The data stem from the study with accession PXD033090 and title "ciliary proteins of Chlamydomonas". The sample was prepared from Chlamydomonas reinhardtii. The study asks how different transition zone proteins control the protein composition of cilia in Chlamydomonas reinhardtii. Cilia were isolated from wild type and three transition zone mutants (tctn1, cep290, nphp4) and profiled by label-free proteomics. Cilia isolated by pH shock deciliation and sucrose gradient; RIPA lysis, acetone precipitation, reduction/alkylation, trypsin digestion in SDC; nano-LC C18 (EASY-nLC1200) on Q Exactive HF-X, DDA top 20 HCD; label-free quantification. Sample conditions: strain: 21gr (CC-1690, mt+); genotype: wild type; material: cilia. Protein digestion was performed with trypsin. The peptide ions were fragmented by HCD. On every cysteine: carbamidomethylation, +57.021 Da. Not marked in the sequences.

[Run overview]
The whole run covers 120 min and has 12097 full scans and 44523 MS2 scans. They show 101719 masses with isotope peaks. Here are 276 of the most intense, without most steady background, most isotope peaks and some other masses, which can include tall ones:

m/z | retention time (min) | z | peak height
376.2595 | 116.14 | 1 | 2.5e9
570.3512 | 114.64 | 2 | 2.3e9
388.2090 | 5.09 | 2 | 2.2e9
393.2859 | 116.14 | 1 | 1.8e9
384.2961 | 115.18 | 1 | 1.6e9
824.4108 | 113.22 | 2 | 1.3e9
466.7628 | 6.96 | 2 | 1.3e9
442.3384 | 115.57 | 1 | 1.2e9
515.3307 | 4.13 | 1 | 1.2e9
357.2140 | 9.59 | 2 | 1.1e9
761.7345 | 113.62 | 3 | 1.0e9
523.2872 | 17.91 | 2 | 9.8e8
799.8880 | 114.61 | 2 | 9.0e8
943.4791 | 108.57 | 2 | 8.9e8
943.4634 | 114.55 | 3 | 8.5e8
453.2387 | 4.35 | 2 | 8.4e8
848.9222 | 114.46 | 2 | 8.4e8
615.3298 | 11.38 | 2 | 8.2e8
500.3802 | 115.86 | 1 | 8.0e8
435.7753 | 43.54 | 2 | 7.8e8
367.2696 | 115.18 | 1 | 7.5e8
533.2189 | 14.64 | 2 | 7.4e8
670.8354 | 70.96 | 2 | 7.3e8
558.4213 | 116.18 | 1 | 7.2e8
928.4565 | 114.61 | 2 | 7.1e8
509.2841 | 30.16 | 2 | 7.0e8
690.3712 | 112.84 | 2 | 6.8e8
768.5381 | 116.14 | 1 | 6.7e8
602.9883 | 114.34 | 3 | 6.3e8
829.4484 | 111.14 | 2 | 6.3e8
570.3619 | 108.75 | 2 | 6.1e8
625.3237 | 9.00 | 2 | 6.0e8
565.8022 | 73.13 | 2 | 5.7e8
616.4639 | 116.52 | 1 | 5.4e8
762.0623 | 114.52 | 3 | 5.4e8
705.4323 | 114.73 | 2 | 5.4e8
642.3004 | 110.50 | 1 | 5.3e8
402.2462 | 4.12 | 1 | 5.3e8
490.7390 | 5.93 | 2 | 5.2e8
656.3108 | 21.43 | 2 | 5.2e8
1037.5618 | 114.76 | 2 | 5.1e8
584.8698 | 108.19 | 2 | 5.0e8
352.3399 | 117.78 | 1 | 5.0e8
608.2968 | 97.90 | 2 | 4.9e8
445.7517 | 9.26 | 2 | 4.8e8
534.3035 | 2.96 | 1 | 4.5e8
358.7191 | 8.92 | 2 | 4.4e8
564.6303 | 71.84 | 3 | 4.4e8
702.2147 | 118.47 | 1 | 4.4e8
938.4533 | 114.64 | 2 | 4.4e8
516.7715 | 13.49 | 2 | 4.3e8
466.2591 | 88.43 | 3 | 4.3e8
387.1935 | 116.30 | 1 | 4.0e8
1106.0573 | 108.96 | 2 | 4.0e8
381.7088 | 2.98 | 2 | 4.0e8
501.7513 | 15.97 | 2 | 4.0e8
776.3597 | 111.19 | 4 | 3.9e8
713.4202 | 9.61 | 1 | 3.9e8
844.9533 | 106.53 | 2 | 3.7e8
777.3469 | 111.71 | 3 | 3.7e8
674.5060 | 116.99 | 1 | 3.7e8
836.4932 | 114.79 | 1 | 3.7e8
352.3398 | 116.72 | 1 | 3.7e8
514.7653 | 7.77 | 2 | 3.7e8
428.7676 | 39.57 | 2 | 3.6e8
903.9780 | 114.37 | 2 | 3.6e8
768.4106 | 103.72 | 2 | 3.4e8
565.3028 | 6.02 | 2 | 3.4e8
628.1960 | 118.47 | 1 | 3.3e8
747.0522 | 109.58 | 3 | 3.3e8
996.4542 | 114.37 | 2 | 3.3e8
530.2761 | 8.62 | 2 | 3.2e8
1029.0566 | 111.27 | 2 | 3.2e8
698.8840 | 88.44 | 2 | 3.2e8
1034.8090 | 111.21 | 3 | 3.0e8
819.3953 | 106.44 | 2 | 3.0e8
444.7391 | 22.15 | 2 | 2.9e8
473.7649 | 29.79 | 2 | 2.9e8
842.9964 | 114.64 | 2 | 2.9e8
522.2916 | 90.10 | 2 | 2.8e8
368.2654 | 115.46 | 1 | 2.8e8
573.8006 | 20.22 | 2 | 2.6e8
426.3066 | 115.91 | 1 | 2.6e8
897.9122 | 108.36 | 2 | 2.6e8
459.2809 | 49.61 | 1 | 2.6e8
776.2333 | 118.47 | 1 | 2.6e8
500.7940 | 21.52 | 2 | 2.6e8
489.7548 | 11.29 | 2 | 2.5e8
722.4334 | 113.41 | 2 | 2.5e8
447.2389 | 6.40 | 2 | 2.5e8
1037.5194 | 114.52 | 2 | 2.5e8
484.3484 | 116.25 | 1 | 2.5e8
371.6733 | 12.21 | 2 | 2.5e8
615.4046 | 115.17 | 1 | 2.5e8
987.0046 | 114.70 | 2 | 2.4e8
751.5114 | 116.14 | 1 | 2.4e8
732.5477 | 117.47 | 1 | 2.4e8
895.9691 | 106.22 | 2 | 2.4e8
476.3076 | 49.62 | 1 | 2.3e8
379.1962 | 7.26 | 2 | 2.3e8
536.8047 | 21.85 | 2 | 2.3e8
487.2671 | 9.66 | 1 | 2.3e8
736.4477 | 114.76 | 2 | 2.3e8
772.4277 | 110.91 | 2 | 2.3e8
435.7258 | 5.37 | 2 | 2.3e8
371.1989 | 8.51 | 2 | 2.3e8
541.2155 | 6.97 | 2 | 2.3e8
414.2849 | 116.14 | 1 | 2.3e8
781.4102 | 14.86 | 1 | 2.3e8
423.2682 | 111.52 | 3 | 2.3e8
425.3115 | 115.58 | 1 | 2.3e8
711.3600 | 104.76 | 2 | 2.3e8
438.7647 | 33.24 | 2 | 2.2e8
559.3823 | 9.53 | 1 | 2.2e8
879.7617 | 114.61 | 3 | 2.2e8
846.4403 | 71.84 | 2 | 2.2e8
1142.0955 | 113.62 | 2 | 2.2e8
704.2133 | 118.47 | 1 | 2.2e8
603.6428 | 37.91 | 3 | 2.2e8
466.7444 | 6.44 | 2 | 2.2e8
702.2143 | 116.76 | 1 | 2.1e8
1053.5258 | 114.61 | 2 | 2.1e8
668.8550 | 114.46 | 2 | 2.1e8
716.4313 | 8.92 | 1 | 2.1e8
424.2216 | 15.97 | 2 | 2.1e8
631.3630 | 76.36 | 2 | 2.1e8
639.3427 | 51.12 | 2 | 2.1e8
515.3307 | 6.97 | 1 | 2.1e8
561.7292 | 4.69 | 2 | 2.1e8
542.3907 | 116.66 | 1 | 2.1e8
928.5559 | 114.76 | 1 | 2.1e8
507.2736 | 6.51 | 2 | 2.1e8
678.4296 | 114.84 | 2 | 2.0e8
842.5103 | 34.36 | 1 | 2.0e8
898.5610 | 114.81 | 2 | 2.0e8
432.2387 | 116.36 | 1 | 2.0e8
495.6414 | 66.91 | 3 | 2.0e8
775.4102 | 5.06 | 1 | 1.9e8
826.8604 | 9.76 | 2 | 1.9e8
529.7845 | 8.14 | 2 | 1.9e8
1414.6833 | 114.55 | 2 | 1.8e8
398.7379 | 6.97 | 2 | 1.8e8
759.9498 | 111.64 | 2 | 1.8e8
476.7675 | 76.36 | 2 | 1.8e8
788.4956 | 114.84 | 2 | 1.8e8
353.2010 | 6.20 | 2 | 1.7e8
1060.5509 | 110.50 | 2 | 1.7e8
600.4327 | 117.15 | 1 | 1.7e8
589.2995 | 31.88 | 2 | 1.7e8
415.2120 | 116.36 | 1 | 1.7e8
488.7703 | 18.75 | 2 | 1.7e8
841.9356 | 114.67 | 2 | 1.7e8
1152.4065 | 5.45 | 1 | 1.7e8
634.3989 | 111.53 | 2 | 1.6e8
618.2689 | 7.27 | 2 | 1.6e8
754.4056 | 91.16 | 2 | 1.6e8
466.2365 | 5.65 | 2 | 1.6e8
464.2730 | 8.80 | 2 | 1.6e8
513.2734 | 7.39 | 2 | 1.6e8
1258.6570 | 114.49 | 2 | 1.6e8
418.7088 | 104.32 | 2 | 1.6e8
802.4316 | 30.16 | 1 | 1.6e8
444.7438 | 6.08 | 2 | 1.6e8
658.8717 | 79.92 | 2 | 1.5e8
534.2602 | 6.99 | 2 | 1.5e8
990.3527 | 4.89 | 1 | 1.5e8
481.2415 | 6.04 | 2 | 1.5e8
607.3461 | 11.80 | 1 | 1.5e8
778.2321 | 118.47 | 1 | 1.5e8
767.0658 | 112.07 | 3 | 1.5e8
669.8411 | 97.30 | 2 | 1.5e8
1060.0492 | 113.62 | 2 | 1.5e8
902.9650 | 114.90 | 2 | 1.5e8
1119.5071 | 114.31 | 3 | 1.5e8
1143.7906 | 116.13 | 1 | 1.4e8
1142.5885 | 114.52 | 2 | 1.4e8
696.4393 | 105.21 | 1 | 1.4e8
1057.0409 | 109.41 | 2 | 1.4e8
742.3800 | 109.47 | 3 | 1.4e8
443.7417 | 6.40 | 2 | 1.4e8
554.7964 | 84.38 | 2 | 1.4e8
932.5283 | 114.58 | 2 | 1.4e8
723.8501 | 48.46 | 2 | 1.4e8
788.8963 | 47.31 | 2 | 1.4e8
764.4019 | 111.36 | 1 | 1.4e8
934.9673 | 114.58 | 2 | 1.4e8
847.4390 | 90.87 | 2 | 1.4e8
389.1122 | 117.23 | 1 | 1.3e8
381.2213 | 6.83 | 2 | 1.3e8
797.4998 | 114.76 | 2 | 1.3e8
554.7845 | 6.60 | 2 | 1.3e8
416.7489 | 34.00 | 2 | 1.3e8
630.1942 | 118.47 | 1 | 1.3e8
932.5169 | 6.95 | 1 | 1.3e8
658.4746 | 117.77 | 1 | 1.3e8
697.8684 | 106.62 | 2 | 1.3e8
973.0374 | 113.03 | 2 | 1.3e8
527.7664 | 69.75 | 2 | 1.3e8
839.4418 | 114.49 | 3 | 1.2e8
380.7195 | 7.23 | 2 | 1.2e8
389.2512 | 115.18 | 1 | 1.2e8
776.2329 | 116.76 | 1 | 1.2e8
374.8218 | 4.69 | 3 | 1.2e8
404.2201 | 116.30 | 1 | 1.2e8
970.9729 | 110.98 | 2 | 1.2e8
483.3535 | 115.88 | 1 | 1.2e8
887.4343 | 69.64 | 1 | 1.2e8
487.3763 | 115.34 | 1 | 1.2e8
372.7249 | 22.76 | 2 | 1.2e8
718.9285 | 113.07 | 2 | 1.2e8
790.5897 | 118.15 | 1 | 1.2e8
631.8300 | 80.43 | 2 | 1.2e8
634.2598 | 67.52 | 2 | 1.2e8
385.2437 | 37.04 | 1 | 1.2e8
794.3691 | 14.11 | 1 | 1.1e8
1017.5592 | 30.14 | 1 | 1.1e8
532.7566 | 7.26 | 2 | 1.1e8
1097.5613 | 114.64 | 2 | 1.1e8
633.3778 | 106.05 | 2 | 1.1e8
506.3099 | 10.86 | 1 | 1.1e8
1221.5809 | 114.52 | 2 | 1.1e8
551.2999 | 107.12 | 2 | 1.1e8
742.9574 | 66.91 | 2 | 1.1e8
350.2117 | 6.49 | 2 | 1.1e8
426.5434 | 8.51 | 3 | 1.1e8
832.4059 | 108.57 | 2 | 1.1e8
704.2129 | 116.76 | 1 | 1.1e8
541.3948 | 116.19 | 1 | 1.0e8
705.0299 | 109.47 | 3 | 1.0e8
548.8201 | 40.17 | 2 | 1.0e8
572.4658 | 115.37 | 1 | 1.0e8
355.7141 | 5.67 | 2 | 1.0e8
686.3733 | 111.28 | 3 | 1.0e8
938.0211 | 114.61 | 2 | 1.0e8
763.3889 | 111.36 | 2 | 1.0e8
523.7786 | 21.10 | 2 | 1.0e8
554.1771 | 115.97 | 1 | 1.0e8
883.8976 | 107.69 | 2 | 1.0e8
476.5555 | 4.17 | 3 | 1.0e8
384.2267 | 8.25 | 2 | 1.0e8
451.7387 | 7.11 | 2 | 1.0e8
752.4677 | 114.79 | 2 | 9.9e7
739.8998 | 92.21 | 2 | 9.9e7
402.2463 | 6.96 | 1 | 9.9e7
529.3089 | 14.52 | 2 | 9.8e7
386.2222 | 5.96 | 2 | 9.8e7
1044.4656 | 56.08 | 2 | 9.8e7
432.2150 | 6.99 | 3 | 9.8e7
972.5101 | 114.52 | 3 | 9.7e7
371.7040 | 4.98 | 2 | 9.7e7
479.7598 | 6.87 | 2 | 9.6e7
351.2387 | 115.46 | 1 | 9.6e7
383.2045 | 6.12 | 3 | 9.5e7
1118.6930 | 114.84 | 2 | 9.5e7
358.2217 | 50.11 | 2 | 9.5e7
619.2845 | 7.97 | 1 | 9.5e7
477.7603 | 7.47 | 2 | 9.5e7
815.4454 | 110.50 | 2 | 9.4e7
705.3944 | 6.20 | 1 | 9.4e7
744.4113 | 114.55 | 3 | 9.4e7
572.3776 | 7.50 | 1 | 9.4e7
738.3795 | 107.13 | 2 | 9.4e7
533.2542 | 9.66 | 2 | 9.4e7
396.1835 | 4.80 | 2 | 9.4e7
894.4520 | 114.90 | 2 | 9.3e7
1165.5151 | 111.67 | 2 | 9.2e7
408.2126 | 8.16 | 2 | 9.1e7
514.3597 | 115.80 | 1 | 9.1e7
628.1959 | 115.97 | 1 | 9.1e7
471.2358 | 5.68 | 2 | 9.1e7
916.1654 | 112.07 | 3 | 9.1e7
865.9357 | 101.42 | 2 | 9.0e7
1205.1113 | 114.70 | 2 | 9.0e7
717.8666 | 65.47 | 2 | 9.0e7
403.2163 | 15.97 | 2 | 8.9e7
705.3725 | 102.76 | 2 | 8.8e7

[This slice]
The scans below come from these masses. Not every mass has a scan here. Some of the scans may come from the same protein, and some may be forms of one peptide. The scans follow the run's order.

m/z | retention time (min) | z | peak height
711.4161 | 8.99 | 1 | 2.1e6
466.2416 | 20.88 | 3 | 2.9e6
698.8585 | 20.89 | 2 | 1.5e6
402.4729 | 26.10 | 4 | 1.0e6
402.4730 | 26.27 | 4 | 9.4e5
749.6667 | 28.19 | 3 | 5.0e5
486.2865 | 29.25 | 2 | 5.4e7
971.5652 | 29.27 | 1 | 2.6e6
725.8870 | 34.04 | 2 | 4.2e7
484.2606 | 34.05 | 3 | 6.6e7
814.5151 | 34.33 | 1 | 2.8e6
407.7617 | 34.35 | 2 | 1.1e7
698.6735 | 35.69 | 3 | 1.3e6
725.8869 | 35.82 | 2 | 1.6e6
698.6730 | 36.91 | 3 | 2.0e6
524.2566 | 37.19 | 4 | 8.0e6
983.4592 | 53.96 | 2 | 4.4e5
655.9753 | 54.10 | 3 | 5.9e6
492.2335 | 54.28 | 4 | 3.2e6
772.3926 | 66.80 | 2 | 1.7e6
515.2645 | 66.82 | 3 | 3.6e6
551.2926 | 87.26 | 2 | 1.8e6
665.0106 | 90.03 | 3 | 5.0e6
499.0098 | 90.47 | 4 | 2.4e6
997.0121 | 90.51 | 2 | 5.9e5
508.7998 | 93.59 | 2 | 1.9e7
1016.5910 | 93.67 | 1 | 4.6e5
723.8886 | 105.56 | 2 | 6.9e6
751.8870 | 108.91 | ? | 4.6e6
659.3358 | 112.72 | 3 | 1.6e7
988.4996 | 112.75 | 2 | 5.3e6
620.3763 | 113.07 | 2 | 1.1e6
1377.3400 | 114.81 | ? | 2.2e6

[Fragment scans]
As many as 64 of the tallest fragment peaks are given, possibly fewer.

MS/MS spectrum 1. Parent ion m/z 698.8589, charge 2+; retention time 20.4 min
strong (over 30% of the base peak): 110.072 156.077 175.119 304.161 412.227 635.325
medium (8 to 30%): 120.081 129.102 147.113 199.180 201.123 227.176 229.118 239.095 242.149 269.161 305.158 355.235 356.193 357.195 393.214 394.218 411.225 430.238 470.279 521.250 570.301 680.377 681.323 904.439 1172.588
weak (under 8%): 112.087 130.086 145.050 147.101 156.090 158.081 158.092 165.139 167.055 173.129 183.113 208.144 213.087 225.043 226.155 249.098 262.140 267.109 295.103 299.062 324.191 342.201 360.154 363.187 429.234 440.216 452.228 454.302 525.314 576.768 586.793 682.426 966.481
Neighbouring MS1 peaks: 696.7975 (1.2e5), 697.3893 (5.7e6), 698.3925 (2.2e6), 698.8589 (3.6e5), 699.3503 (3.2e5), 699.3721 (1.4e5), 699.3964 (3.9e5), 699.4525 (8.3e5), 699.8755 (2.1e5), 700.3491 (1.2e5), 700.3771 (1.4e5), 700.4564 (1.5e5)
Candidate peptides:
#1 LLEHGADINATDK (probable)
Annotated peaks:
mz,ion
147.113,y1
262.140,y2
363.187,y3
904.439,y9
521.250,y10^2
227.176,b2
129.102,y1-18
130.086,y1-17
576.768,y11-18^2
199.180,a2
110.072,immonium H

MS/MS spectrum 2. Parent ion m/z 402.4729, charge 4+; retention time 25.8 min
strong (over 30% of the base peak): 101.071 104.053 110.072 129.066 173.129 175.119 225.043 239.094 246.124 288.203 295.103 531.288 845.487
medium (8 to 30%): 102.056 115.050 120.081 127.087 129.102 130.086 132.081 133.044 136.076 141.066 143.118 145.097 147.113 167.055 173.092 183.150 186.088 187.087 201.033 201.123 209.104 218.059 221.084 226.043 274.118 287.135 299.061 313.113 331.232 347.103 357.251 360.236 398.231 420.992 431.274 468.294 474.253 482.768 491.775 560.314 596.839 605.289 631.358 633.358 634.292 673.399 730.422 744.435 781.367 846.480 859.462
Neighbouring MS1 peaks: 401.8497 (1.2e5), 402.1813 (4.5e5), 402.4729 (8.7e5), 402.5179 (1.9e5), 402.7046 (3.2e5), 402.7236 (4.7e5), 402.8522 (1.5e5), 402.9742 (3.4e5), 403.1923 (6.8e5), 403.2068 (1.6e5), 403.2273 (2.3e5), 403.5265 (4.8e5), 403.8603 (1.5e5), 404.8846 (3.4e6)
Candidate peptides:
#1 GAGGATPLHTALEAGKR (confident)
Annotated peaks:
mz,ion
175.119,y1
360.236,y3
431.274,y4
560.314,y5
673.399,y6
744.435,y7
845.487,y8
491.775,y9^2
596.839,y11^2
398.231,y11^3
129.066,b2
186.088,b3
482.768,y9-18^2
101.071,a2
287.135,int(GGAT)
102.056,immonium E
110.072,immonium H
Probable second peptide in the scan: MGCEVYHALK, charge 3, m/z 403.19; its peaks: y1 147.113, y3 331.232, y4 468.294, y5 631.358, y6 730.422

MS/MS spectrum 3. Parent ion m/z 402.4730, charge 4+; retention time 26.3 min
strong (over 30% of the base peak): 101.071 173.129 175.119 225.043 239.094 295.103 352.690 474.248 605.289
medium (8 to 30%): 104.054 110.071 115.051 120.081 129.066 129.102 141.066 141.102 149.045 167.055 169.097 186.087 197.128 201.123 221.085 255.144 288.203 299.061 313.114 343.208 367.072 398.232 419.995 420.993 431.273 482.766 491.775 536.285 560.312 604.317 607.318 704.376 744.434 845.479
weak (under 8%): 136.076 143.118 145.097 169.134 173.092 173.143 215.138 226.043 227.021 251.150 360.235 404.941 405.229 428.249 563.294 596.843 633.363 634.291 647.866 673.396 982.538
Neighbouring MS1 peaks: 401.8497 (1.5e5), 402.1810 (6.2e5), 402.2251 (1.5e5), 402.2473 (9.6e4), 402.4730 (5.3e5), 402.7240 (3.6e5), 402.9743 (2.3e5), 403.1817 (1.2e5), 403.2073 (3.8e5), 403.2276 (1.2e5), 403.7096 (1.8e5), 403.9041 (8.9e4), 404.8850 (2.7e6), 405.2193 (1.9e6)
Same precursor as scan 2. Shared peaks include scan 2's y4, y5, y6, y7, y8, y9^2, y11^2 and y11^3.
Candidate peptides:
#1 GAGGATPLHTALEAGKR (confident)
Annotated peaks:
mz,ion
175.119,y1
360.235,y3
431.273,y4
560.312,y5
673.396,y6
744.434,y7
845.479,y8
982.538,y9
491.775,y9^2
596.843,y11^2
398.232,y11^3
129.066,b2
186.087,b3
343.208,y3-17
482.766,y9-18^2
607.318,b8-18
101.071,a2
110.071,immonium H

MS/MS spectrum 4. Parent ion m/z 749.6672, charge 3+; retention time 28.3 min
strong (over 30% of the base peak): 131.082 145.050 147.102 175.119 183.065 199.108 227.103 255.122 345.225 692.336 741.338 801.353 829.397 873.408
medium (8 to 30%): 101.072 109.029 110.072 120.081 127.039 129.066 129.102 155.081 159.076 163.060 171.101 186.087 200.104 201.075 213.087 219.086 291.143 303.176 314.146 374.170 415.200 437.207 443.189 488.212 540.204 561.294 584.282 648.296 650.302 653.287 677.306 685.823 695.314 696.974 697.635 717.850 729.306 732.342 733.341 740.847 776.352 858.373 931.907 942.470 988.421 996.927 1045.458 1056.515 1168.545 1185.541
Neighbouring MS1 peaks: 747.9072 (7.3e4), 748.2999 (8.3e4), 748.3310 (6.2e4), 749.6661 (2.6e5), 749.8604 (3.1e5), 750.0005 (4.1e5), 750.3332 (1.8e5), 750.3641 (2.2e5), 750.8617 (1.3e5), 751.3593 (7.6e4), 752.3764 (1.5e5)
Candidate peptides:
#1 SAPEFNPDGSEKDPQSEEQR (confident)
Annotated peaks:
mz,ion
175.119,y1
303.176,y2
648.296,y5
776.352,y6
873.408,y7
437.207,y7^2
988.421,y8
695.314,y12^2
801.353,y14^2
931.907,y16^2
696.974,y18^3
159.076,b2
858.373,b8
415.200,y3-17
131.082,a2
374.170,int(PEF)
488.212,int(PEFN)
101.072,immonium Q
120.081,immonium F
Probable second peptide in the scan: GAANENIHMTDGIR, charge 2, m/z 749.86; its peaks: b2 129.066, b3 200.104, b4 314.146, y3 345.225, b5 443.189, y5 561.294, y6 692.336, y7 829.397

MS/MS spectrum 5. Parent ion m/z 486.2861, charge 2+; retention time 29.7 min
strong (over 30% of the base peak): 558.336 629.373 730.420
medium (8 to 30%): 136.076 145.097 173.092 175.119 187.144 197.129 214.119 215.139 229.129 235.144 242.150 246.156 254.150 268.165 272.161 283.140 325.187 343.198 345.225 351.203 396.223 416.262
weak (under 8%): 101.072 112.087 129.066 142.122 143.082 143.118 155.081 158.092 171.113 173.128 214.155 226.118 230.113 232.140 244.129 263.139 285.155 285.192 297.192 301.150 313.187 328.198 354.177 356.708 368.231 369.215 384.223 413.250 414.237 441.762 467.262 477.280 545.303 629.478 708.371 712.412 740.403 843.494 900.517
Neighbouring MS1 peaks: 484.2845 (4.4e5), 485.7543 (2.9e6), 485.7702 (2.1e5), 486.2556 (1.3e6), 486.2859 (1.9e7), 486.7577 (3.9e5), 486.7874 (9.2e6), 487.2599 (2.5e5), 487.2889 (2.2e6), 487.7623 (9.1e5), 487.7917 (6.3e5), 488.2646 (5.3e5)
Candidate peptides:
#1 AGLTAAAAVAR (confident)
Annotated peaks:
mz,ion
175.119,y1
246.156,y2
345.225,y3
416.262,y4
558.336,y6
629.373,y7
730.420,y8
129.066,b2
242.150,b3
343.198,b4
414.237,b5
158.092,y1-17
229.129,y2-17
328.198,y3-17
712.412,y8-18
356.708,y8-18^2
413.250,y9-18^2
441.762,y10-18^2
325.187,b4-18
396.223,b5-18
467.262,b6-18
101.072,a2
214.155,a3
477.280,precursor-18^2
143.082,int(AA)
143.118,int(GL-28)
145.097,int(TA-28)
155.081,int(TA-18)
171.113,int(GL)
173.092,int(TA)
187.144,int(LT-28)
197.129,int(LT-18)
214.119,int(AAA)
215.139,int(LT)
226.118,int(TAA-18)
244.129,int(TAA)
254.150,int(GLT-18)
272.161,int(GLT)
285.155,int(AAAA)
313.187,int(AAAV)
112.087,immonium R-17

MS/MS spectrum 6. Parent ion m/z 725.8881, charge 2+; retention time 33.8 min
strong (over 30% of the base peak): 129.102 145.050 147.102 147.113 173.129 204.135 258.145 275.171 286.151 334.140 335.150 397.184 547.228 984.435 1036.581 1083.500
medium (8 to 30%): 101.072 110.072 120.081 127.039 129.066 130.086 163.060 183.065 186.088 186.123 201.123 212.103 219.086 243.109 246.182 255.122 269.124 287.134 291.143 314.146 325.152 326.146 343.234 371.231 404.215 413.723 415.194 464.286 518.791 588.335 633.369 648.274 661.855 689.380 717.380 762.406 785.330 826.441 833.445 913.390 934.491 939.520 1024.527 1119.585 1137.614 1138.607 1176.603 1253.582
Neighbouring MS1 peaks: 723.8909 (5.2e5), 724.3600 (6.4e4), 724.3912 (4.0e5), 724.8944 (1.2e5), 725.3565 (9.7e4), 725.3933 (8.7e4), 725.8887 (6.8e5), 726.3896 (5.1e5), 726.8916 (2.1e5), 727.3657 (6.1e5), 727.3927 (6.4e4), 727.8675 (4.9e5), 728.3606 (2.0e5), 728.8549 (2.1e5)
Relative to scan 2, the neutral mass is about 156.10 Da lighter. Shared peaks include scan 2's b2 and b3. Moved by the same mass: scan 2's y3 to 204.135 (y2 here), y4 to 275.171 (y3 here), y5 to 404.215 (y4 here), y7 to 588.335 (y6 here), y8 to 689.380 (y7 here).
Candidate peptides:
#1 GAGGATPLHTALEAGK (confident)
Annotated peaks:
mz,ion
147.113,y1
204.135,y2
275.171,y3
404.215,y4
588.335,y6
689.380,y7
826.441,y8
413.723,y8^2
939.520,y9
1036.581,y10
518.791,y10^2
1137.614,y11
661.855,y14^2
129.066,b2
186.088,b3
243.109,b4
314.146,b5
415.194,b6
1176.603,b13
129.102,y1-18
130.086,y1-17
186.123,y2-18
258.145,y3-17
397.184,b6-18
101.072,a2
286.151,a5
717.380,precursor-17^2
287.134,int(GGAT)
633.369,int(PLHTAL)
110.072,immonium H

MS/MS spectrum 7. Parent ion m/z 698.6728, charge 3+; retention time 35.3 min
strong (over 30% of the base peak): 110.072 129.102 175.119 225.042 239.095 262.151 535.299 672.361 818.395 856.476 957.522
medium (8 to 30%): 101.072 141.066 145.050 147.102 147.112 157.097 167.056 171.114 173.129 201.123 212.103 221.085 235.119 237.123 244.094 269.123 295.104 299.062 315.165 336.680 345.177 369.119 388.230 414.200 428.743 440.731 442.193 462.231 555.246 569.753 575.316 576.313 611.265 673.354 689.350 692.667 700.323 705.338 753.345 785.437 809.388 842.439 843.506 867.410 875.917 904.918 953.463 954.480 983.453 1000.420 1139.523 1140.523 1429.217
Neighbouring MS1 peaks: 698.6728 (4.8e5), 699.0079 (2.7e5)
Candidate peptides:
#1 KSENPEEEGHTALHFAAAR (confident)
Annotated peaks:
mz,ion
175.119,y1
388.230,y4
535.299,y5
672.361,y6
336.680,y6^2
785.437,y7
856.476,y8
428.743,y8^2
957.522,y9
576.313,y11^2
705.338,y13^2
818.395,y15^2
983.453,y18^2
345.177,b3
1000.420,b9
809.388,y15-18^2
442.193,b4-17
692.667,precursor-18^3
110.072,immonium H

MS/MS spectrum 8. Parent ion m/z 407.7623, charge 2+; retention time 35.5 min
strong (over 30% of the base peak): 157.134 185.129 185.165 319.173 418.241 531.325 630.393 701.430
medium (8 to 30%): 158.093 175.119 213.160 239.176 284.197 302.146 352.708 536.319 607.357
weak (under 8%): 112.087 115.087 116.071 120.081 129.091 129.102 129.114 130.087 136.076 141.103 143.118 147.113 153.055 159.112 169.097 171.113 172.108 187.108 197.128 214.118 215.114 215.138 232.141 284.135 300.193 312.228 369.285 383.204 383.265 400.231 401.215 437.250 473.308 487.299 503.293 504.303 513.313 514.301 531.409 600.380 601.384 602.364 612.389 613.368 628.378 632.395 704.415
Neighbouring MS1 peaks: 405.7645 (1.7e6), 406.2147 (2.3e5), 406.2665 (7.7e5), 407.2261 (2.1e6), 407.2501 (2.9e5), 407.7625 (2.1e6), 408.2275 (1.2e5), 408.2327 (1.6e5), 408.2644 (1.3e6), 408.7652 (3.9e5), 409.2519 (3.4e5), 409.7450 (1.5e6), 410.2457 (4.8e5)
Candidate peptides:
#1 LAVLVSGR (confident)
Annotated peaks:
mz,ion
175.119,y1
232.141,y2
319.173,y3
418.241,y4
531.325,y5
630.393,y6
701.430,y7
185.129,b2
284.197,b3
158.093,y1-17
215.114,y2-17
302.146,y3-17
400.231,y4-18
401.215,y4-17
513.313,y5-18
514.301,y5-17
612.389,y6-18
613.368,y6-17
157.134,a2
143.118,int(AV-28)
159.112,int(VS-28)
169.097,int(VS-18)
171.113,int(AV)
185.165,int(VL-28)
187.108,int(VS)
213.160,int(VL)
300.193,int(LVS)
312.228,int(VLV)
383.265,int(AVLV)
112.087,immonium R-17
129.114,immonium R

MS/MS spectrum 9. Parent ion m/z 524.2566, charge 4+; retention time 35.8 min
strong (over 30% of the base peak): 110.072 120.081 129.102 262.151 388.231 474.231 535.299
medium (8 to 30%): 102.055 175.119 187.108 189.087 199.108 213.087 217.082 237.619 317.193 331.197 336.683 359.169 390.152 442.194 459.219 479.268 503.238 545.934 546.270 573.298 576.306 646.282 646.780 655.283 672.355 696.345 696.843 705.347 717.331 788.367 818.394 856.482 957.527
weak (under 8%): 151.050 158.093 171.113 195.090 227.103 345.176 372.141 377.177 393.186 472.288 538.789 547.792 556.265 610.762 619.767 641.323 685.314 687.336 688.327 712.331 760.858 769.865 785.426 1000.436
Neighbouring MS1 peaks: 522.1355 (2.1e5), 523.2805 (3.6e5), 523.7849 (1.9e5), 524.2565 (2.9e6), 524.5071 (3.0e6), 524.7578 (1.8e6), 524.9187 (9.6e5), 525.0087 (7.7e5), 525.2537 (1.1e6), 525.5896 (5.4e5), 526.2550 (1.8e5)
Same neutral mass as scan 7, at another charge. Shared peaks include scan 7's y5, y6, y6^2, y8, y9, y11^2, y13^2 and y15^2.
Candidate peptides:
#1 KSENPEEEGHTALHFAAAR (confident)
Annotated peaks:
mz,ion
175.119,y1
317.193,y3
388.231,y4
535.299,y5
672.355,y6
336.683,y6^2
856.482,y8
957.527,y9
479.268,y9^2
547.792,y10^2
576.306,y11^2
705.347,y13^2
769.865,y14^2
818.394,y15^2
545.934,y15^3
345.176,b3
459.219,b4
556.265,b5
685.314,b6
619.767,b11^2
655.283,b12^2
158.093,y1-17
538.789,y10-18^2
696.345,y13-18^2
696.843,y13-17^2
760.858,y14-18^2
199.108,b2-17
442.194,b4-17
610.762,b11-18^2
646.282,b12-18^2
646.780,b12-17^2
189.087,int(SE-28)
195.090,int(GH)
217.082,int(SE)
227.103,int(PE)
102.055,immonium E
110.072,immonium H
120.081,immonium F
546.270,y15^3+i

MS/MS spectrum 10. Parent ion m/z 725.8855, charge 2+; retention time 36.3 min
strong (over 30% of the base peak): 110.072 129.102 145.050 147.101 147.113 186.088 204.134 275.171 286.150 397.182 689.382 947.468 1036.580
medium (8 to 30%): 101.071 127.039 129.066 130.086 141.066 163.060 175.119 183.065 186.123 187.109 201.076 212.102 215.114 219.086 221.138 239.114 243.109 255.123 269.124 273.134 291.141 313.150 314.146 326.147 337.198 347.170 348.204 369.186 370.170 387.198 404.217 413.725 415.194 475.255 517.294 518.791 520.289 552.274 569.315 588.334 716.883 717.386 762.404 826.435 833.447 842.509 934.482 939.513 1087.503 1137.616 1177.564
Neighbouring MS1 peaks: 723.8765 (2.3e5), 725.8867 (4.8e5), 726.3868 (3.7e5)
The same precursor as scan 6, but 3 min later. The peaks in common include that scan's y6, y7, y8, y8^2, y9, y10, y10^2 and y11.
Candidate peptides:
#1 GAGGATPLHTALEAGK (confident)
Annotated peaks:
mz,ion
147.113,y1
204.134,y2
275.171,y3
404.217,y4
517.294,y5
588.334,y6
689.382,y7
826.435,y8
413.725,y8^2
939.513,y9
1036.580,y10
518.791,y10^2
1137.616,y11
569.315,y11^2
129.066,b2
186.088,b3
243.109,b4
314.146,b5
415.194,b6
934.482,b11
129.102,y1-18
130.086,y1-17
186.123,y2-18
187.109,y2-17
397.182,b6-18
101.071,a2
215.114,a4
286.150,a5
387.198,a6
716.883,precursor-18^2
239.114,int(HT)
348.204,int(PLH)
520.289,int(PLHTA)
110.072,immonium H
717.386,precursor-18^2+i

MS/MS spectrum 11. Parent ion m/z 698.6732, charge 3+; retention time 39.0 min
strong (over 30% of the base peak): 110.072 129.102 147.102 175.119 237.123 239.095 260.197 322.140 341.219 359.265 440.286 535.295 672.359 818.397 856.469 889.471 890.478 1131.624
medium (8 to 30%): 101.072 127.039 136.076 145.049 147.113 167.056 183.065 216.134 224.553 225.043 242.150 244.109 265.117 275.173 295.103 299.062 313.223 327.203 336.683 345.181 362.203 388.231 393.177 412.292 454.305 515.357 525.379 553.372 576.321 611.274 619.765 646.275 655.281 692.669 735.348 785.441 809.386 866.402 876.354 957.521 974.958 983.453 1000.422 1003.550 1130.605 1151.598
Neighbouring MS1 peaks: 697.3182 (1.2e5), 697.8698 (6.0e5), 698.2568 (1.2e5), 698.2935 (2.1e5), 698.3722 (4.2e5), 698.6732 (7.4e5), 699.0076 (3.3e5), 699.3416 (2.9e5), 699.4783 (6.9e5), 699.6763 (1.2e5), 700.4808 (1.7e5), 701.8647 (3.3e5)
The same neutral mass as scan 9, at another charge, but 3 min later. Shared peaks include that scan's y1, y4, y5, y6, y6^2, y8, y9 and y15^2.
Candidate peptides:
#1 KSENPEEEGHTALHFAAAR (confident)
Annotated peaks:
mz,ion
175.119,y1
388.231,y4
535.295,y5
672.359,y6
336.683,y6^2
785.441,y7
856.469,y8
957.521,y9
1151.598,y11
818.397,y15^2
983.453,y18^2
216.134,b2
345.181,b3
1000.422,b9
619.765,b11^2
655.281,b12^2
809.386,y15-18^2
866.402,y16-18^2
974.958,y18-17^2
646.275,b12-18^2
692.669,precursor-18^3
110.072,immonium H
Probable second peptide in the scan: TYGAIGQQTLSQK, charge 2, m/z 697.87; its peaks: y1 147.113, b2 265.117, y2 275.173, b3 322.140, y3 362.203, b4 393.177, y8 889.471

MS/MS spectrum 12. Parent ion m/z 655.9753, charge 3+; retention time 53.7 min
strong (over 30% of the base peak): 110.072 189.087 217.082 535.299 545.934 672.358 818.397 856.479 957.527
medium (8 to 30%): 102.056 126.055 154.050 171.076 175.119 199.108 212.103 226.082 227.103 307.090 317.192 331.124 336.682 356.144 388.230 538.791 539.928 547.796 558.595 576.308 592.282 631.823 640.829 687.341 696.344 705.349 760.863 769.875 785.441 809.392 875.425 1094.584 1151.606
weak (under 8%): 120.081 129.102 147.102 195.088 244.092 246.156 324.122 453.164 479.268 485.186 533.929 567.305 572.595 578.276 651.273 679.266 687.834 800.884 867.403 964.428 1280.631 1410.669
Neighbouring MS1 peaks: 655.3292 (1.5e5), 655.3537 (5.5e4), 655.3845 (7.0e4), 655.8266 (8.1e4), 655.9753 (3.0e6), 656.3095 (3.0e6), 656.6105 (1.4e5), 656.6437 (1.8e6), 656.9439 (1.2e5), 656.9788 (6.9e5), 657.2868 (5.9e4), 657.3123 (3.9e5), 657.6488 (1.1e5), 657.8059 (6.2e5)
Relative to scan 7, the neutral mass is about 128.09 Da lighter. Recurring here: that scan's y6, y6^2, y7, y8, y9, y11^2, y13^2 and y15^2. Moved by the same mass: that scan's b3 to 217.082 (b2 here).
Candidate peptides:
#1 SENPEEEGHTALHFAAAR (confident)
Annotated peaks:
mz,ion
175.119,y1
246.156,y2
317.192,y3
388.230,y4
535.299,y5
672.358,y6
336.682,y6^2
785.441,y7
856.479,y8
957.527,y9
479.268,y9^2
1094.584,y10
547.796,y10^2
1151.606,y11
576.308,y11^2
640.829,y12^2
705.349,y13^2
769.875,y14^2
818.397,y15^2
545.934,y15^3
875.425,y16^2
217.082,b2
331.124,b3
538.791,y10-18^2
567.305,y11-18^2
631.823,y12-18^2
696.344,y13-18^2
760.863,y14-18^2
809.392,y15-18^2
189.087,a2
195.088,int(GH)
199.108,int(PE-28)
212.103,int(NP)
226.082,int(EN-18)
227.103,int(PE)
244.092,int(EN)
356.144,int(PEE)
485.186,int(PEEE)
679.266,int(PEEEGH)
102.056,immonium E
110.072,immonium H
120.081,immonium F

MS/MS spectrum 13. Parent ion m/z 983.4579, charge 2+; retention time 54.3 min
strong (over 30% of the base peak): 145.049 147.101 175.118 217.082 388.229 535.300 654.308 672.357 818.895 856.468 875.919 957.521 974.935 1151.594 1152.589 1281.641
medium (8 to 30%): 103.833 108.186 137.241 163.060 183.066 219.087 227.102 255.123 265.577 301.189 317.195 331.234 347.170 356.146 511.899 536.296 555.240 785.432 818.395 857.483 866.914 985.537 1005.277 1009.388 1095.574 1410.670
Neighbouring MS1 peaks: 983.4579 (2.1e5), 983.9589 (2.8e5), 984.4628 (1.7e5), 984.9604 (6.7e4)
The same neutral mass as scan 12, at another charge. The peaks in common include scan 12's y4, y5, y6, y7, y8, y9, y11 and y15^2.
Candidate peptides:
#1 SENPEEEGHTALHFAAAR (confident)
Annotated peaks:
mz,ion
175.118,y1
317.195,y3
388.229,y4
535.300,y5
672.357,y6
785.432,y7
856.468,y8
957.521,y9
1151.594,y11
818.395,y15^2
217.082,b2
1009.388,b9
866.914,y16-17^2
974.935,precursor-17^2
356.146,int(PEE)

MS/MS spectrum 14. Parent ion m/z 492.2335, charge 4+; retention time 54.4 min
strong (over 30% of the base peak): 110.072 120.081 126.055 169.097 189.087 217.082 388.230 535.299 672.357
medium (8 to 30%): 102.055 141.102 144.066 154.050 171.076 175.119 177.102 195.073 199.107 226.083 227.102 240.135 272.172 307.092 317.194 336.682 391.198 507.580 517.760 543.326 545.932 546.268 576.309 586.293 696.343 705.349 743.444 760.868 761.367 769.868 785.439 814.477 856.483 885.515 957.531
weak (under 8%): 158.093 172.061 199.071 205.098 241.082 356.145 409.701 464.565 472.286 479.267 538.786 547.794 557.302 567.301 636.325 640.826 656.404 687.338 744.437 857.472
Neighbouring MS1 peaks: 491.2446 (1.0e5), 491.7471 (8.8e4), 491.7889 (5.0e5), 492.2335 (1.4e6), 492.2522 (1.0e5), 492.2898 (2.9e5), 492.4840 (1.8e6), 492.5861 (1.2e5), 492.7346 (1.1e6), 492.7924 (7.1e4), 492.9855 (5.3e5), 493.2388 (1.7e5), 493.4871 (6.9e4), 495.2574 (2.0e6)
Same neutral mass as scan 12, at another charge. Shared peaks include scan 12's y9, y9^2, y10^2, y11^2, y12^2, y13^2, y14^2 and y15^3.
Candidate peptides:
#1 SENPEEEGHTALHFAAAR (confident)
Annotated peaks:
mz,ion
175.119,y1
317.194,y3
388.230,y4
535.299,y5
672.357,y6
336.682,y6^2
785.439,y7
856.483,y8
957.531,y9
479.267,y9^2
547.794,y10^2
576.309,y11^2
640.826,y12^2
705.349,y13^2
769.868,y14^2
545.932,y15^3
409.701,y15^4
217.082,b2
158.093,y1-17
538.786,y10-18^2
567.301,y11-18^2
696.343,y13-18^2
760.868,y14-18^2
761.367,y14-17^2
199.071,b2-18
189.087,a2
199.107,int(PE-28)
227.102,int(PE)
356.145,int(PEE)
102.055,immonium E
110.072,immonium H
120.081,immonium F
546.268,y15^3+i

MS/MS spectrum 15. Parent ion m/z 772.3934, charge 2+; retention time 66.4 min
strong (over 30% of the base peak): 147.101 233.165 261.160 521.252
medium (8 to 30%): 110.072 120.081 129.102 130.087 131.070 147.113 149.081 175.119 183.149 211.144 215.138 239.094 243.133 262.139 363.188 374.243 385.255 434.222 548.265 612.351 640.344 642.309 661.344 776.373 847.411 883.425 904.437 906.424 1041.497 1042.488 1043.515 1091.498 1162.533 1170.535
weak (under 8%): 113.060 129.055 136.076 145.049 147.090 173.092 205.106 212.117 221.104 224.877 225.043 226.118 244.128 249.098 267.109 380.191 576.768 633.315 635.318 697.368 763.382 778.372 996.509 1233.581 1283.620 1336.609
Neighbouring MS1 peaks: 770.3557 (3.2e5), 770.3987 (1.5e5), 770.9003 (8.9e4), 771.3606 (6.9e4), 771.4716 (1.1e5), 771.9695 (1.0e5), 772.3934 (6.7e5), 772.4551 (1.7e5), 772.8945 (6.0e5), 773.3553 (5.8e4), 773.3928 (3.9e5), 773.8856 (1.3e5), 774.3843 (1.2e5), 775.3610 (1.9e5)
Compared with scan 1, this peptide measures about 147.07 Da heavier. The peaks in common include scan 1's y1, y2, y3, y9 and y10^2. Shifted by that mass: scan 1's b2 to 374.243 (b3 here).
Candidate peptides:
#1 FLLEHGADINATDK (confident)
Annotated peaks:
mz,ion
147.113,y1
262.139,y2
363.188,y3
434.222,y4
548.265,y5
661.344,y6
776.373,y7
847.411,y8
904.437,y9
1041.497,y10
521.252,y10^2
1170.535,y11
1283.620,y12
642.309,y12^2
261.160,b2
374.243,b3
640.344,b5
697.368,b6
883.425,b8
996.509,b9
129.102,y1-18
130.087,y1-17
244.128,y2-18
576.768,y11-18^2
633.315,b12-17^2
233.165,a2
612.351,a5
763.382,precursor-18^2
173.092,int(AT)
215.138,int(LE-28)
243.133,int(LE)
249.098,int(EH-18)
267.109,int(EH)
380.191,int(LEH)
110.072,immonium H
120.081,immonium F

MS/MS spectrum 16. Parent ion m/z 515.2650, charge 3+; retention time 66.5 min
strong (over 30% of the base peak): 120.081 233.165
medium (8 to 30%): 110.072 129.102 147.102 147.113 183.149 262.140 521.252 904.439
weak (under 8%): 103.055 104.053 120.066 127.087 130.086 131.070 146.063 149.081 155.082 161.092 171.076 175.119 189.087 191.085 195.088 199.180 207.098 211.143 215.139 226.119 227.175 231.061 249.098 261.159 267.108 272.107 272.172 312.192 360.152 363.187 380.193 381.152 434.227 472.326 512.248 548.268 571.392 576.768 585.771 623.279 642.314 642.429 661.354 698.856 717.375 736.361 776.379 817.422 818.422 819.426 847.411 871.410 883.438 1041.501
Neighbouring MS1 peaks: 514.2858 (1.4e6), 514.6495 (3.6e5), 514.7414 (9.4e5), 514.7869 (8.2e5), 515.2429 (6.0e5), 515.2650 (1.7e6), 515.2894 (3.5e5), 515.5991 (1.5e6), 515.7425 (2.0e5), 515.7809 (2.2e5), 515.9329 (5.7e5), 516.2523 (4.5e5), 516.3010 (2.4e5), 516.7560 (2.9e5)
Same neutral mass as scan 15, at another charge and at about the same time. The peaks in common include that scan's y5, y6, y7, y8, y9, y10, y10^2 and y12^2.
Candidate peptides:
#1 FLLEHGADINATDK (confident)
Annotated peaks:
mz,ion
147.113,y1
262.140,y2
363.187,y3
434.227,y4
548.268,y5
661.354,y6
776.379,y7
847.411,y8
904.439,y9
1041.501,y10
521.252,y10^2
585.771,y11^2
642.314,y12^2
698.856,y13^2
261.159,b2
883.438,b8
129.102,y1-18
130.086,y1-17
512.248,y10-18^2
576.768,y11-18^2
233.165,a2
195.088,int(HG)
199.180,int(LL-28)
227.175,int(LL)
249.098,int(EH-18)
267.108,int(EH)
380.193,int(LEH)
381.152,int(HGAD)
110.072,immonium H
120.081,immonium F

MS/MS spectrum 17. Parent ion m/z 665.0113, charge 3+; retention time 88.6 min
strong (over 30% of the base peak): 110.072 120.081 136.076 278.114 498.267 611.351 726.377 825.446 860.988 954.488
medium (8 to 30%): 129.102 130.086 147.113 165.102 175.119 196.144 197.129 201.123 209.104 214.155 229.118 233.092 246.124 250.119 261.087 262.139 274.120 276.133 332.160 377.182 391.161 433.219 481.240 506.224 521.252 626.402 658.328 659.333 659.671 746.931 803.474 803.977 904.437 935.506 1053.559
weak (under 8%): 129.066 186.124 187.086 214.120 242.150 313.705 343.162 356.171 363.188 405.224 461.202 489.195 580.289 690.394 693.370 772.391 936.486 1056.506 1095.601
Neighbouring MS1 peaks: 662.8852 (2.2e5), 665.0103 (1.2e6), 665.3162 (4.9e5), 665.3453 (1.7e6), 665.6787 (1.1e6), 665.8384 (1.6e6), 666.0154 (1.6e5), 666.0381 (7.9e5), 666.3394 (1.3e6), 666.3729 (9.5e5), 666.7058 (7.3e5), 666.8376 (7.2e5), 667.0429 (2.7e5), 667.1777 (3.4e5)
Compared with scan 16, this peptide measures about 449.24 Da heavier. Shared peaks include scan 16's y1, y2, y3, y9 and y10^2.
Candidate peptides:
#1 QIAHFLLEHGADINATDK (probable)
Annotated peaks:
mz,ion
147.113,y1
262.139,y2
363.188,y3
904.437,y9
521.252,y10^2
772.391,y14^2
242.150,b2
129.102,y1-18
130.086,y1-17
209.104,y4-17^2
433.219,b4-17
580.289,b5-17
693.370,b6-17
935.506,b8-17
658.328,b12-17^2
214.155,a2
659.333,precursor-17^3
343.162,int(DIN)
356.171,int(AHF)
110.072,immonium H
120.081,immonium F
659.671,precursor-17^3+i
Probable second peptide in the scan: YNVEVDLPPER, charge 2, m/z 665.84; its peaks: y1 175.119, b2 278.114, b3 377.182, y4 498.267, b4 506.224, y5 611.351, y6 726.377, y7 825.446, y8 954.488, y9 1053.559

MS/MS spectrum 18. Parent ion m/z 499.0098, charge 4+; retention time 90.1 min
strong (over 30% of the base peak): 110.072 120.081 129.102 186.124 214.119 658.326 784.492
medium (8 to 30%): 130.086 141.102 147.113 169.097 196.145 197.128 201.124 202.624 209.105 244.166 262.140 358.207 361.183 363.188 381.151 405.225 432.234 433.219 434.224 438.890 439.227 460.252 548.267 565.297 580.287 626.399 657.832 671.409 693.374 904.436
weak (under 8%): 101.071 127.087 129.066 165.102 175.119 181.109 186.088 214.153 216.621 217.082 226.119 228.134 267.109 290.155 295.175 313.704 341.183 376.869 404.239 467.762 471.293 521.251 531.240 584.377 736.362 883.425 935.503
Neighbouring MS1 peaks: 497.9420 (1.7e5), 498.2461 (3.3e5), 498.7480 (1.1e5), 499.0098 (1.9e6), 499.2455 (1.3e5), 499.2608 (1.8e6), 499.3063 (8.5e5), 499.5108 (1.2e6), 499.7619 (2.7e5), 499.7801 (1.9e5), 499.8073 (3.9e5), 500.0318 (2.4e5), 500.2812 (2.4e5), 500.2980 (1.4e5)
The same neutral mass as scan 17, at another charge. The peaks in common include that scan's y1, y2, y3, y9 and y10^2.
Candidate peptides:
#1 QIAHFLLEHGADINATDK (probable)
Annotated peaks:
mz,ion
147.113,y1
262.140,y2
363.188,y3
434.224,y4
548.267,y5
904.436,y9
521.251,y10^2
129.102,y1-18
130.086,y1-17
209.105,y4-17^2
531.240,y5-17
295.175,b3-18
432.234,b4-18
433.219,b4-17
216.621,b4-18^2
580.287,b5-17
290.155,b5-18^2
693.374,b6-17
935.503,b8-17
467.762,b8-18^2
565.297,b10-17^2
657.832,b12-18^2
658.326,b12-17^2
101.071,a1
214.153,a2
129.066,int(GA)
186.088,int(NA)
217.082,int(TD)
228.134,int(IN)
267.109,int(EH)
381.151,int(HGAD)
110.072,immonium H
120.081,immonium F

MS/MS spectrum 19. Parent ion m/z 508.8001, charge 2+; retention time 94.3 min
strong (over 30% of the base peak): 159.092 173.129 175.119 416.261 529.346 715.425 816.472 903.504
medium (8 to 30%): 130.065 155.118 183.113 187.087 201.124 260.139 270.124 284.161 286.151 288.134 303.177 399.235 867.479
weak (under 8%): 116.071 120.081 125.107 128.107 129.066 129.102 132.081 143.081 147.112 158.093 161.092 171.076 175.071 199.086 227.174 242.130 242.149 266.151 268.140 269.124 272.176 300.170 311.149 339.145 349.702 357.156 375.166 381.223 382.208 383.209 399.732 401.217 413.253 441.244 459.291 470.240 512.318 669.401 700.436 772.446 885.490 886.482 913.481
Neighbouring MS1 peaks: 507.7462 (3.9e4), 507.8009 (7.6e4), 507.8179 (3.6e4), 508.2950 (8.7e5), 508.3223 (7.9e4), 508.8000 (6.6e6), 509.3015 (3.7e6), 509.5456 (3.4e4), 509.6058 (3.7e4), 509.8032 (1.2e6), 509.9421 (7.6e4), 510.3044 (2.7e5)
Candidate peptides:
#1 LSTWLLQR (confident)
Annotated peaks:
mz,ion
175.119,y1
303.177,y2
416.261,y3
529.346,y4
715.425,y5
816.472,y6
903.504,y7
201.124,b2
158.093,y1-17
286.151,y2-17
399.235,y3-17
512.318,y4-17
349.702,y5-17^2
399.732,y6-18^2
885.490,y7-18
886.482,y7-17
183.113,b2-18
284.161,b3-18
470.240,b4-18
173.129,a2
227.174,int(LL)
242.149,int(LQ)
260.139,int(TW-28)
270.124,int(TW-18)
272.176,int(WL-28)
288.134,int(TW)
300.170,int(WL)
357.156,int(STW-18)
375.166,int(STW)
383.209,int(TWL-18)
401.217,int(TWL)
413.253,int(WLL)
159.092,immonium W

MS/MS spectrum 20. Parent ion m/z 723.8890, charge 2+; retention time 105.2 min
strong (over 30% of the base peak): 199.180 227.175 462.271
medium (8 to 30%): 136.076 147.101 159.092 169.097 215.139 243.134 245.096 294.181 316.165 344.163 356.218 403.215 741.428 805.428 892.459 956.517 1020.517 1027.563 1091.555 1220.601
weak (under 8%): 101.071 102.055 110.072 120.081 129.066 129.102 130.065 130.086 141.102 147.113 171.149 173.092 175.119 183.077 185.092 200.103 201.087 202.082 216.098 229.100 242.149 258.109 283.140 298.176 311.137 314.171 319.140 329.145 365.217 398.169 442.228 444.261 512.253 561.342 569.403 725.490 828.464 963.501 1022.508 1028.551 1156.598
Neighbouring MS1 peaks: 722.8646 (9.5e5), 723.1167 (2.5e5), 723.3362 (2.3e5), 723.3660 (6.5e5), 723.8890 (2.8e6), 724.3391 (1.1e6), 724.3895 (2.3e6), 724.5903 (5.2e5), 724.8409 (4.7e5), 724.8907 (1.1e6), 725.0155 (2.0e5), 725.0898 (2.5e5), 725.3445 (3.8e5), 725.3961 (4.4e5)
Candidate peptides:
#1 LLEAGASPM[+15.9949]VPAFK (confident)
Annotated peaks:
mz,ion
147.113,y1
294.181,y2
365.217,y3
462.271,y4
561.342,y5
805.428,y7
403.215,y7^2
892.459,y8
963.501,y9
1020.517,y10
1091.555,y11
1220.601,y12
227.175,b2
356.218,b3
129.102,y1-18
130.086,y1-17
444.261,y4-18
741.428,y7-64
828.464,y8-64
956.517,y10-64
1027.563,y11-64
1156.598,y12-64
199.180,a2
101.071,int(AG-28)
129.066,int(AG)
141.102,int(PA-28)
169.097,int(PA)
173.092,int(EA-28)
183.077,int(EA-18)
185.092,int(SP)
200.103,int(AGA)
201.087,int(EA)
215.139,int(LE-28)
216.098,int(GAS)
243.134,int(LE)
245.096,int(PM[+15.9949])
258.109,int(EAG)
314.171,int(LEA)
316.165,int(PAF)
329.145,int(EAGA)
344.163,int(PM[+15.9949]V)
512.253,int(PM[+15.9949]VPA)
102.055,immonium E
120.081,immonium F

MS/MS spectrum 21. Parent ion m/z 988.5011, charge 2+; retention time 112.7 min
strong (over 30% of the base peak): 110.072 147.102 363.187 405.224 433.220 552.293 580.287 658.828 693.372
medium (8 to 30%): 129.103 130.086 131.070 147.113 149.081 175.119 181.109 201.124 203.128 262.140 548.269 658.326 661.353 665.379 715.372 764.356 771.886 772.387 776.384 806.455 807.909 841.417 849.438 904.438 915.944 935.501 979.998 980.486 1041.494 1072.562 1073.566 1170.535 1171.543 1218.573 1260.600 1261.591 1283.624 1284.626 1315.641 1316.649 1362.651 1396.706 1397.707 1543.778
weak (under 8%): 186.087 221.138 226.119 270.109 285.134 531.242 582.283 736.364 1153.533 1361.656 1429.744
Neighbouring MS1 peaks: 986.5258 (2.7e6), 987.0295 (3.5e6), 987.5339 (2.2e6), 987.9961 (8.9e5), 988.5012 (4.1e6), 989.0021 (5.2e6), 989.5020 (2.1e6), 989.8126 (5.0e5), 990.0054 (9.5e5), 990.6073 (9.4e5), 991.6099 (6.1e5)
Against scan 18, this peptide measures about 17.02 Da lighter. Recurring here: that scan's y1, y2, y3, y5 and y9.
Candidate peptides:
#1 [-17.0265]-QIAHFLLEHGADINATDK (confident)
Annotated peaks:
mz,ion
147.113,y1
262.140,y2
363.187,y3
548.269,y5
661.353,y6
776.384,y7
904.438,y9
1041.494,y10
1170.535,y11
1283.624,y12
1396.706,y13
1543.778,y14
772.387,y14^2
433.220,b4
580.287,b5
693.372,b6
806.455,b7
935.501,b8
1072.562,b9
1315.641,b12
658.326,b12^2
771.886,b14^2
129.103,y1-18
130.086,y1-17
531.242,y5-17
405.224,a4
552.293,a5
665.379,a6
186.087,int(NA)
285.134,int(HF)
110.072,immonium H
658.828,b12^2+i
1073.566,b9+i
1171.543,y11+i
1284.626,y12+i

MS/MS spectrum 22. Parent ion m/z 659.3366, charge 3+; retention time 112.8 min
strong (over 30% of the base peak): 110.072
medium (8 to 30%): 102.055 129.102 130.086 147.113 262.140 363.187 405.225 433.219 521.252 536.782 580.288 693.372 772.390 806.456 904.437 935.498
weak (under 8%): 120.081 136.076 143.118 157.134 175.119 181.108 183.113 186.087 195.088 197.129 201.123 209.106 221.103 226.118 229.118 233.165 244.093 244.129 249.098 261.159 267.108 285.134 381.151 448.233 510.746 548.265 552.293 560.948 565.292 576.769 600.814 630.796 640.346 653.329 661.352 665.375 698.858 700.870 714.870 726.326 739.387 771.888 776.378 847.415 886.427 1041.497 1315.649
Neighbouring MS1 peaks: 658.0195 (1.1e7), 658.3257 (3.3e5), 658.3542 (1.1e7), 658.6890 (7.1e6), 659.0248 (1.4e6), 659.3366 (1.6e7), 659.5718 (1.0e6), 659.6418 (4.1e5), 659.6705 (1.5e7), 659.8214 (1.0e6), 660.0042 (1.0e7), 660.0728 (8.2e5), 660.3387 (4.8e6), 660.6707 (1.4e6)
Same neutral mass as scan 21, in a different charge state and at about the same time. Recurring here: that scan's y2, y3, y5, y6, y7, y9, y10 and y14^2.
Candidate peptides:
#1 [-17.0265]-QIAHFLLEHGADINATDK (confident)
Annotated peaks:
mz,ion
147.113,y1
262.140,y2
363.187,y3
548.265,y5
661.352,y6
776.378,y7
847.415,y8
904.437,y9
1041.497,y10
521.252,y10^2
698.858,y13^2
772.390,y14^2
560.948,y15^3
433.219,b4
580.288,b5
693.372,b6
806.456,b7
935.498,b8
536.782,b9^2
565.292,b10^2
600.814,b11^2
1315.649,b12
714.870,b13^2
771.888,b14^2
129.102,y1-18
130.086,y1-17
244.129,y2-18
209.106,y4-17^2
886.427,y9-18
576.769,y11-18^2
197.129,a2
405.225,a4
552.293,a5
665.375,a6
653.329,precursor-18^3
186.087,int(NA)
195.088,int(HG)
201.123,int(DI-28)
229.118,int(DI)
233.165,int(FL-28)
244.093,int(GAD)
249.098,int(EH-18)
261.159,int(FL)
267.108,int(EH)
285.134,int(HF)
381.151,int(HGAD)
102.055,immonium E
110.072,immonium H
120.081,immonium F

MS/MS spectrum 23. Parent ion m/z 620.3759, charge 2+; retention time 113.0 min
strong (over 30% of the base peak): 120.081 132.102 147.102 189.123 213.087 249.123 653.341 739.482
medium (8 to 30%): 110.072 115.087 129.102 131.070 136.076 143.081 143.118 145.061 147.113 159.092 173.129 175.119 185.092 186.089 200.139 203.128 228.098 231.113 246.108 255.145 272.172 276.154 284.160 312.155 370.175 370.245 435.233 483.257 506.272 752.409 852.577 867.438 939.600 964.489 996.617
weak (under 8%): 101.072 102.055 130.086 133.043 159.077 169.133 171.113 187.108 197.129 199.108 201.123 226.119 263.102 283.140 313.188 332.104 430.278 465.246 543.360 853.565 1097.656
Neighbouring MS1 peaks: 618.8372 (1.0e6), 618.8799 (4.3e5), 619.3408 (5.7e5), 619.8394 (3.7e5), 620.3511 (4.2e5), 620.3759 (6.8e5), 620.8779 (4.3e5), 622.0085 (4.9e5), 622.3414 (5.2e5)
Candidate peptides:
#1 AATGSLPVLAALR (confident)
Annotated peaks:
mz,ion
175.119,y1
430.278,y4
543.360,y5
739.482,y7
370.245,y7^2
939.600,y9
996.617,y10
1097.656,y11
143.081,b2
226.119,b3-18
283.140,b4-18
370.175,b5-18
483.257,b6-18
115.087,a2
228.098,int(TGS-18)
246.108,int(TGS)

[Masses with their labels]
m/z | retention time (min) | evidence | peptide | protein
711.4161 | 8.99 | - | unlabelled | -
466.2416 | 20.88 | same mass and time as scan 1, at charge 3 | LLEHGADINATDK | Flagellar associated protein (A0A2K3CXH6)
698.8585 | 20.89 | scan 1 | LLEHGADINATDK | Flagellar associated protein (A0A2K3CXH6)
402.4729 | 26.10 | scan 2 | GAGGATPLHTALEAGKR | Flagellar associated protein (A0A2K3CXH6)
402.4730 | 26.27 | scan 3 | GAGGATPLHTALEAGKR | Flagellar associated protein (A0A2K3CXH6)
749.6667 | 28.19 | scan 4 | SAPEFNPDGSEKDPQSEEQR | Flagellar associated protein (A0A2K3CXH6)
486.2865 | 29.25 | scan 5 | AGLTAAAAVAR | Flagellar associated protein (A0A2K3CXH6)
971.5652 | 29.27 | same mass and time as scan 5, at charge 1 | AGLTAAAAVAR | Flagellar associated protein (A0A2K3CXH6)
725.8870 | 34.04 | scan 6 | GAGGATPLHTALEAGK | Flagellar associated protein (A0A2K3CXH6)
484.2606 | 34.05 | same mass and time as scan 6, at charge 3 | GAGGATPLHTALEAGK | Flagellar associated protein (A0A2K3CXH6)
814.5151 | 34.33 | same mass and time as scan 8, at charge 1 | LAVLVSGR | Flagellar associated protein (A0A2K3CXH6)
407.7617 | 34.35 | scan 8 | LAVLVSGR | Flagellar associated protein (A0A2K3CXH6)
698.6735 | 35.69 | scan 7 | KSENPEEEGHTALHFAAAR | Flagellar associated protein (A0A2K3CXH6)
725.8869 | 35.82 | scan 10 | GAGGATPLHTALEAGK | Flagellar associated protein (A0A2K3CXH6)
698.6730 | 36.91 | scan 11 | KSENPEEEGHTALHFAAAR | Flagellar associated protein (A0A2K3CXH6)
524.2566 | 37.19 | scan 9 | KSENPEEEGHTALHFAAAR | Flagellar associated protein (A0A2K3CXH6)
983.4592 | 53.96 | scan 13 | SENPEEEGHTALHFAAAR | Flagellar associated protein (A0A2K3CXH6)
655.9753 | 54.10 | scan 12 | SENPEEEGHTALHFAAAR | Flagellar associated protein (A0A2K3CXH6)
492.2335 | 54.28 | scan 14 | SENPEEEGHTALHFAAAR | Flagellar associated protein (A0A2K3CXH6)
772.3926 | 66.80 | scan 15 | FLLEHGADINATDK | Flagellar associated protein (A0A2K3CXH6)
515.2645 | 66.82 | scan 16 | FLLEHGADINATDK | Flagellar associated protein (A0A2K3CXH6)
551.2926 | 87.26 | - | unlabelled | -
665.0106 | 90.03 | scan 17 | QIAHFLLEHGADINATDK | Flagellar associated protein (A0A2K3CXH6)
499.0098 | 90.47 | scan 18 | QIAHFLLEHGADINATDK | Flagellar associated protein (A0A2K3CXH6)
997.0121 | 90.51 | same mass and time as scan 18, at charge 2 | QIAHFLLEHGADINATDK | Flagellar associated protein (A0A2K3CXH6)
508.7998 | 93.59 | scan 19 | LSTWLLQR | Flagellar associated protein (A0A2K3CXH6)
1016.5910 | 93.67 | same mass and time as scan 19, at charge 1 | LSTWLLQR | Flagellar associated protein (A0A2K3CXH6)
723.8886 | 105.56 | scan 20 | LLEAGASPM[+15.9949]VPAFK | Flagellar associated protein (A0A2K3CXH6)
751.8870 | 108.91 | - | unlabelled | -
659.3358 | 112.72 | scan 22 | [-17.0265]-QIAHFLLEHGADINATDK | Flagellar associated protein (A0A2K3CXH6)
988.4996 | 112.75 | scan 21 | [-17.0265]-QIAHFLLEHGADINATDK | Flagellar associated protein (A0A2K3CXH6)
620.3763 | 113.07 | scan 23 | AATGSLPVLAALR | Flagellar associated protein (A0A2K3CXH6)
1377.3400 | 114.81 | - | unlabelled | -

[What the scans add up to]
- Scans 1, 2, 3, 4, 5, 6, 7, 8, 9, 10, 11, 12, 13, 14, 15, 16, 17, 18, 19, 20, 21, 22 and 23: 13 peptides of Flagellar associated protein (CHLRE_14g614850v5, A0A2K3CXH6). These scans cover residues 8-27, 64-82, 102-136, 143-150, 153-160, 173-183, 240-253 and 263-275 of its 2057 residues.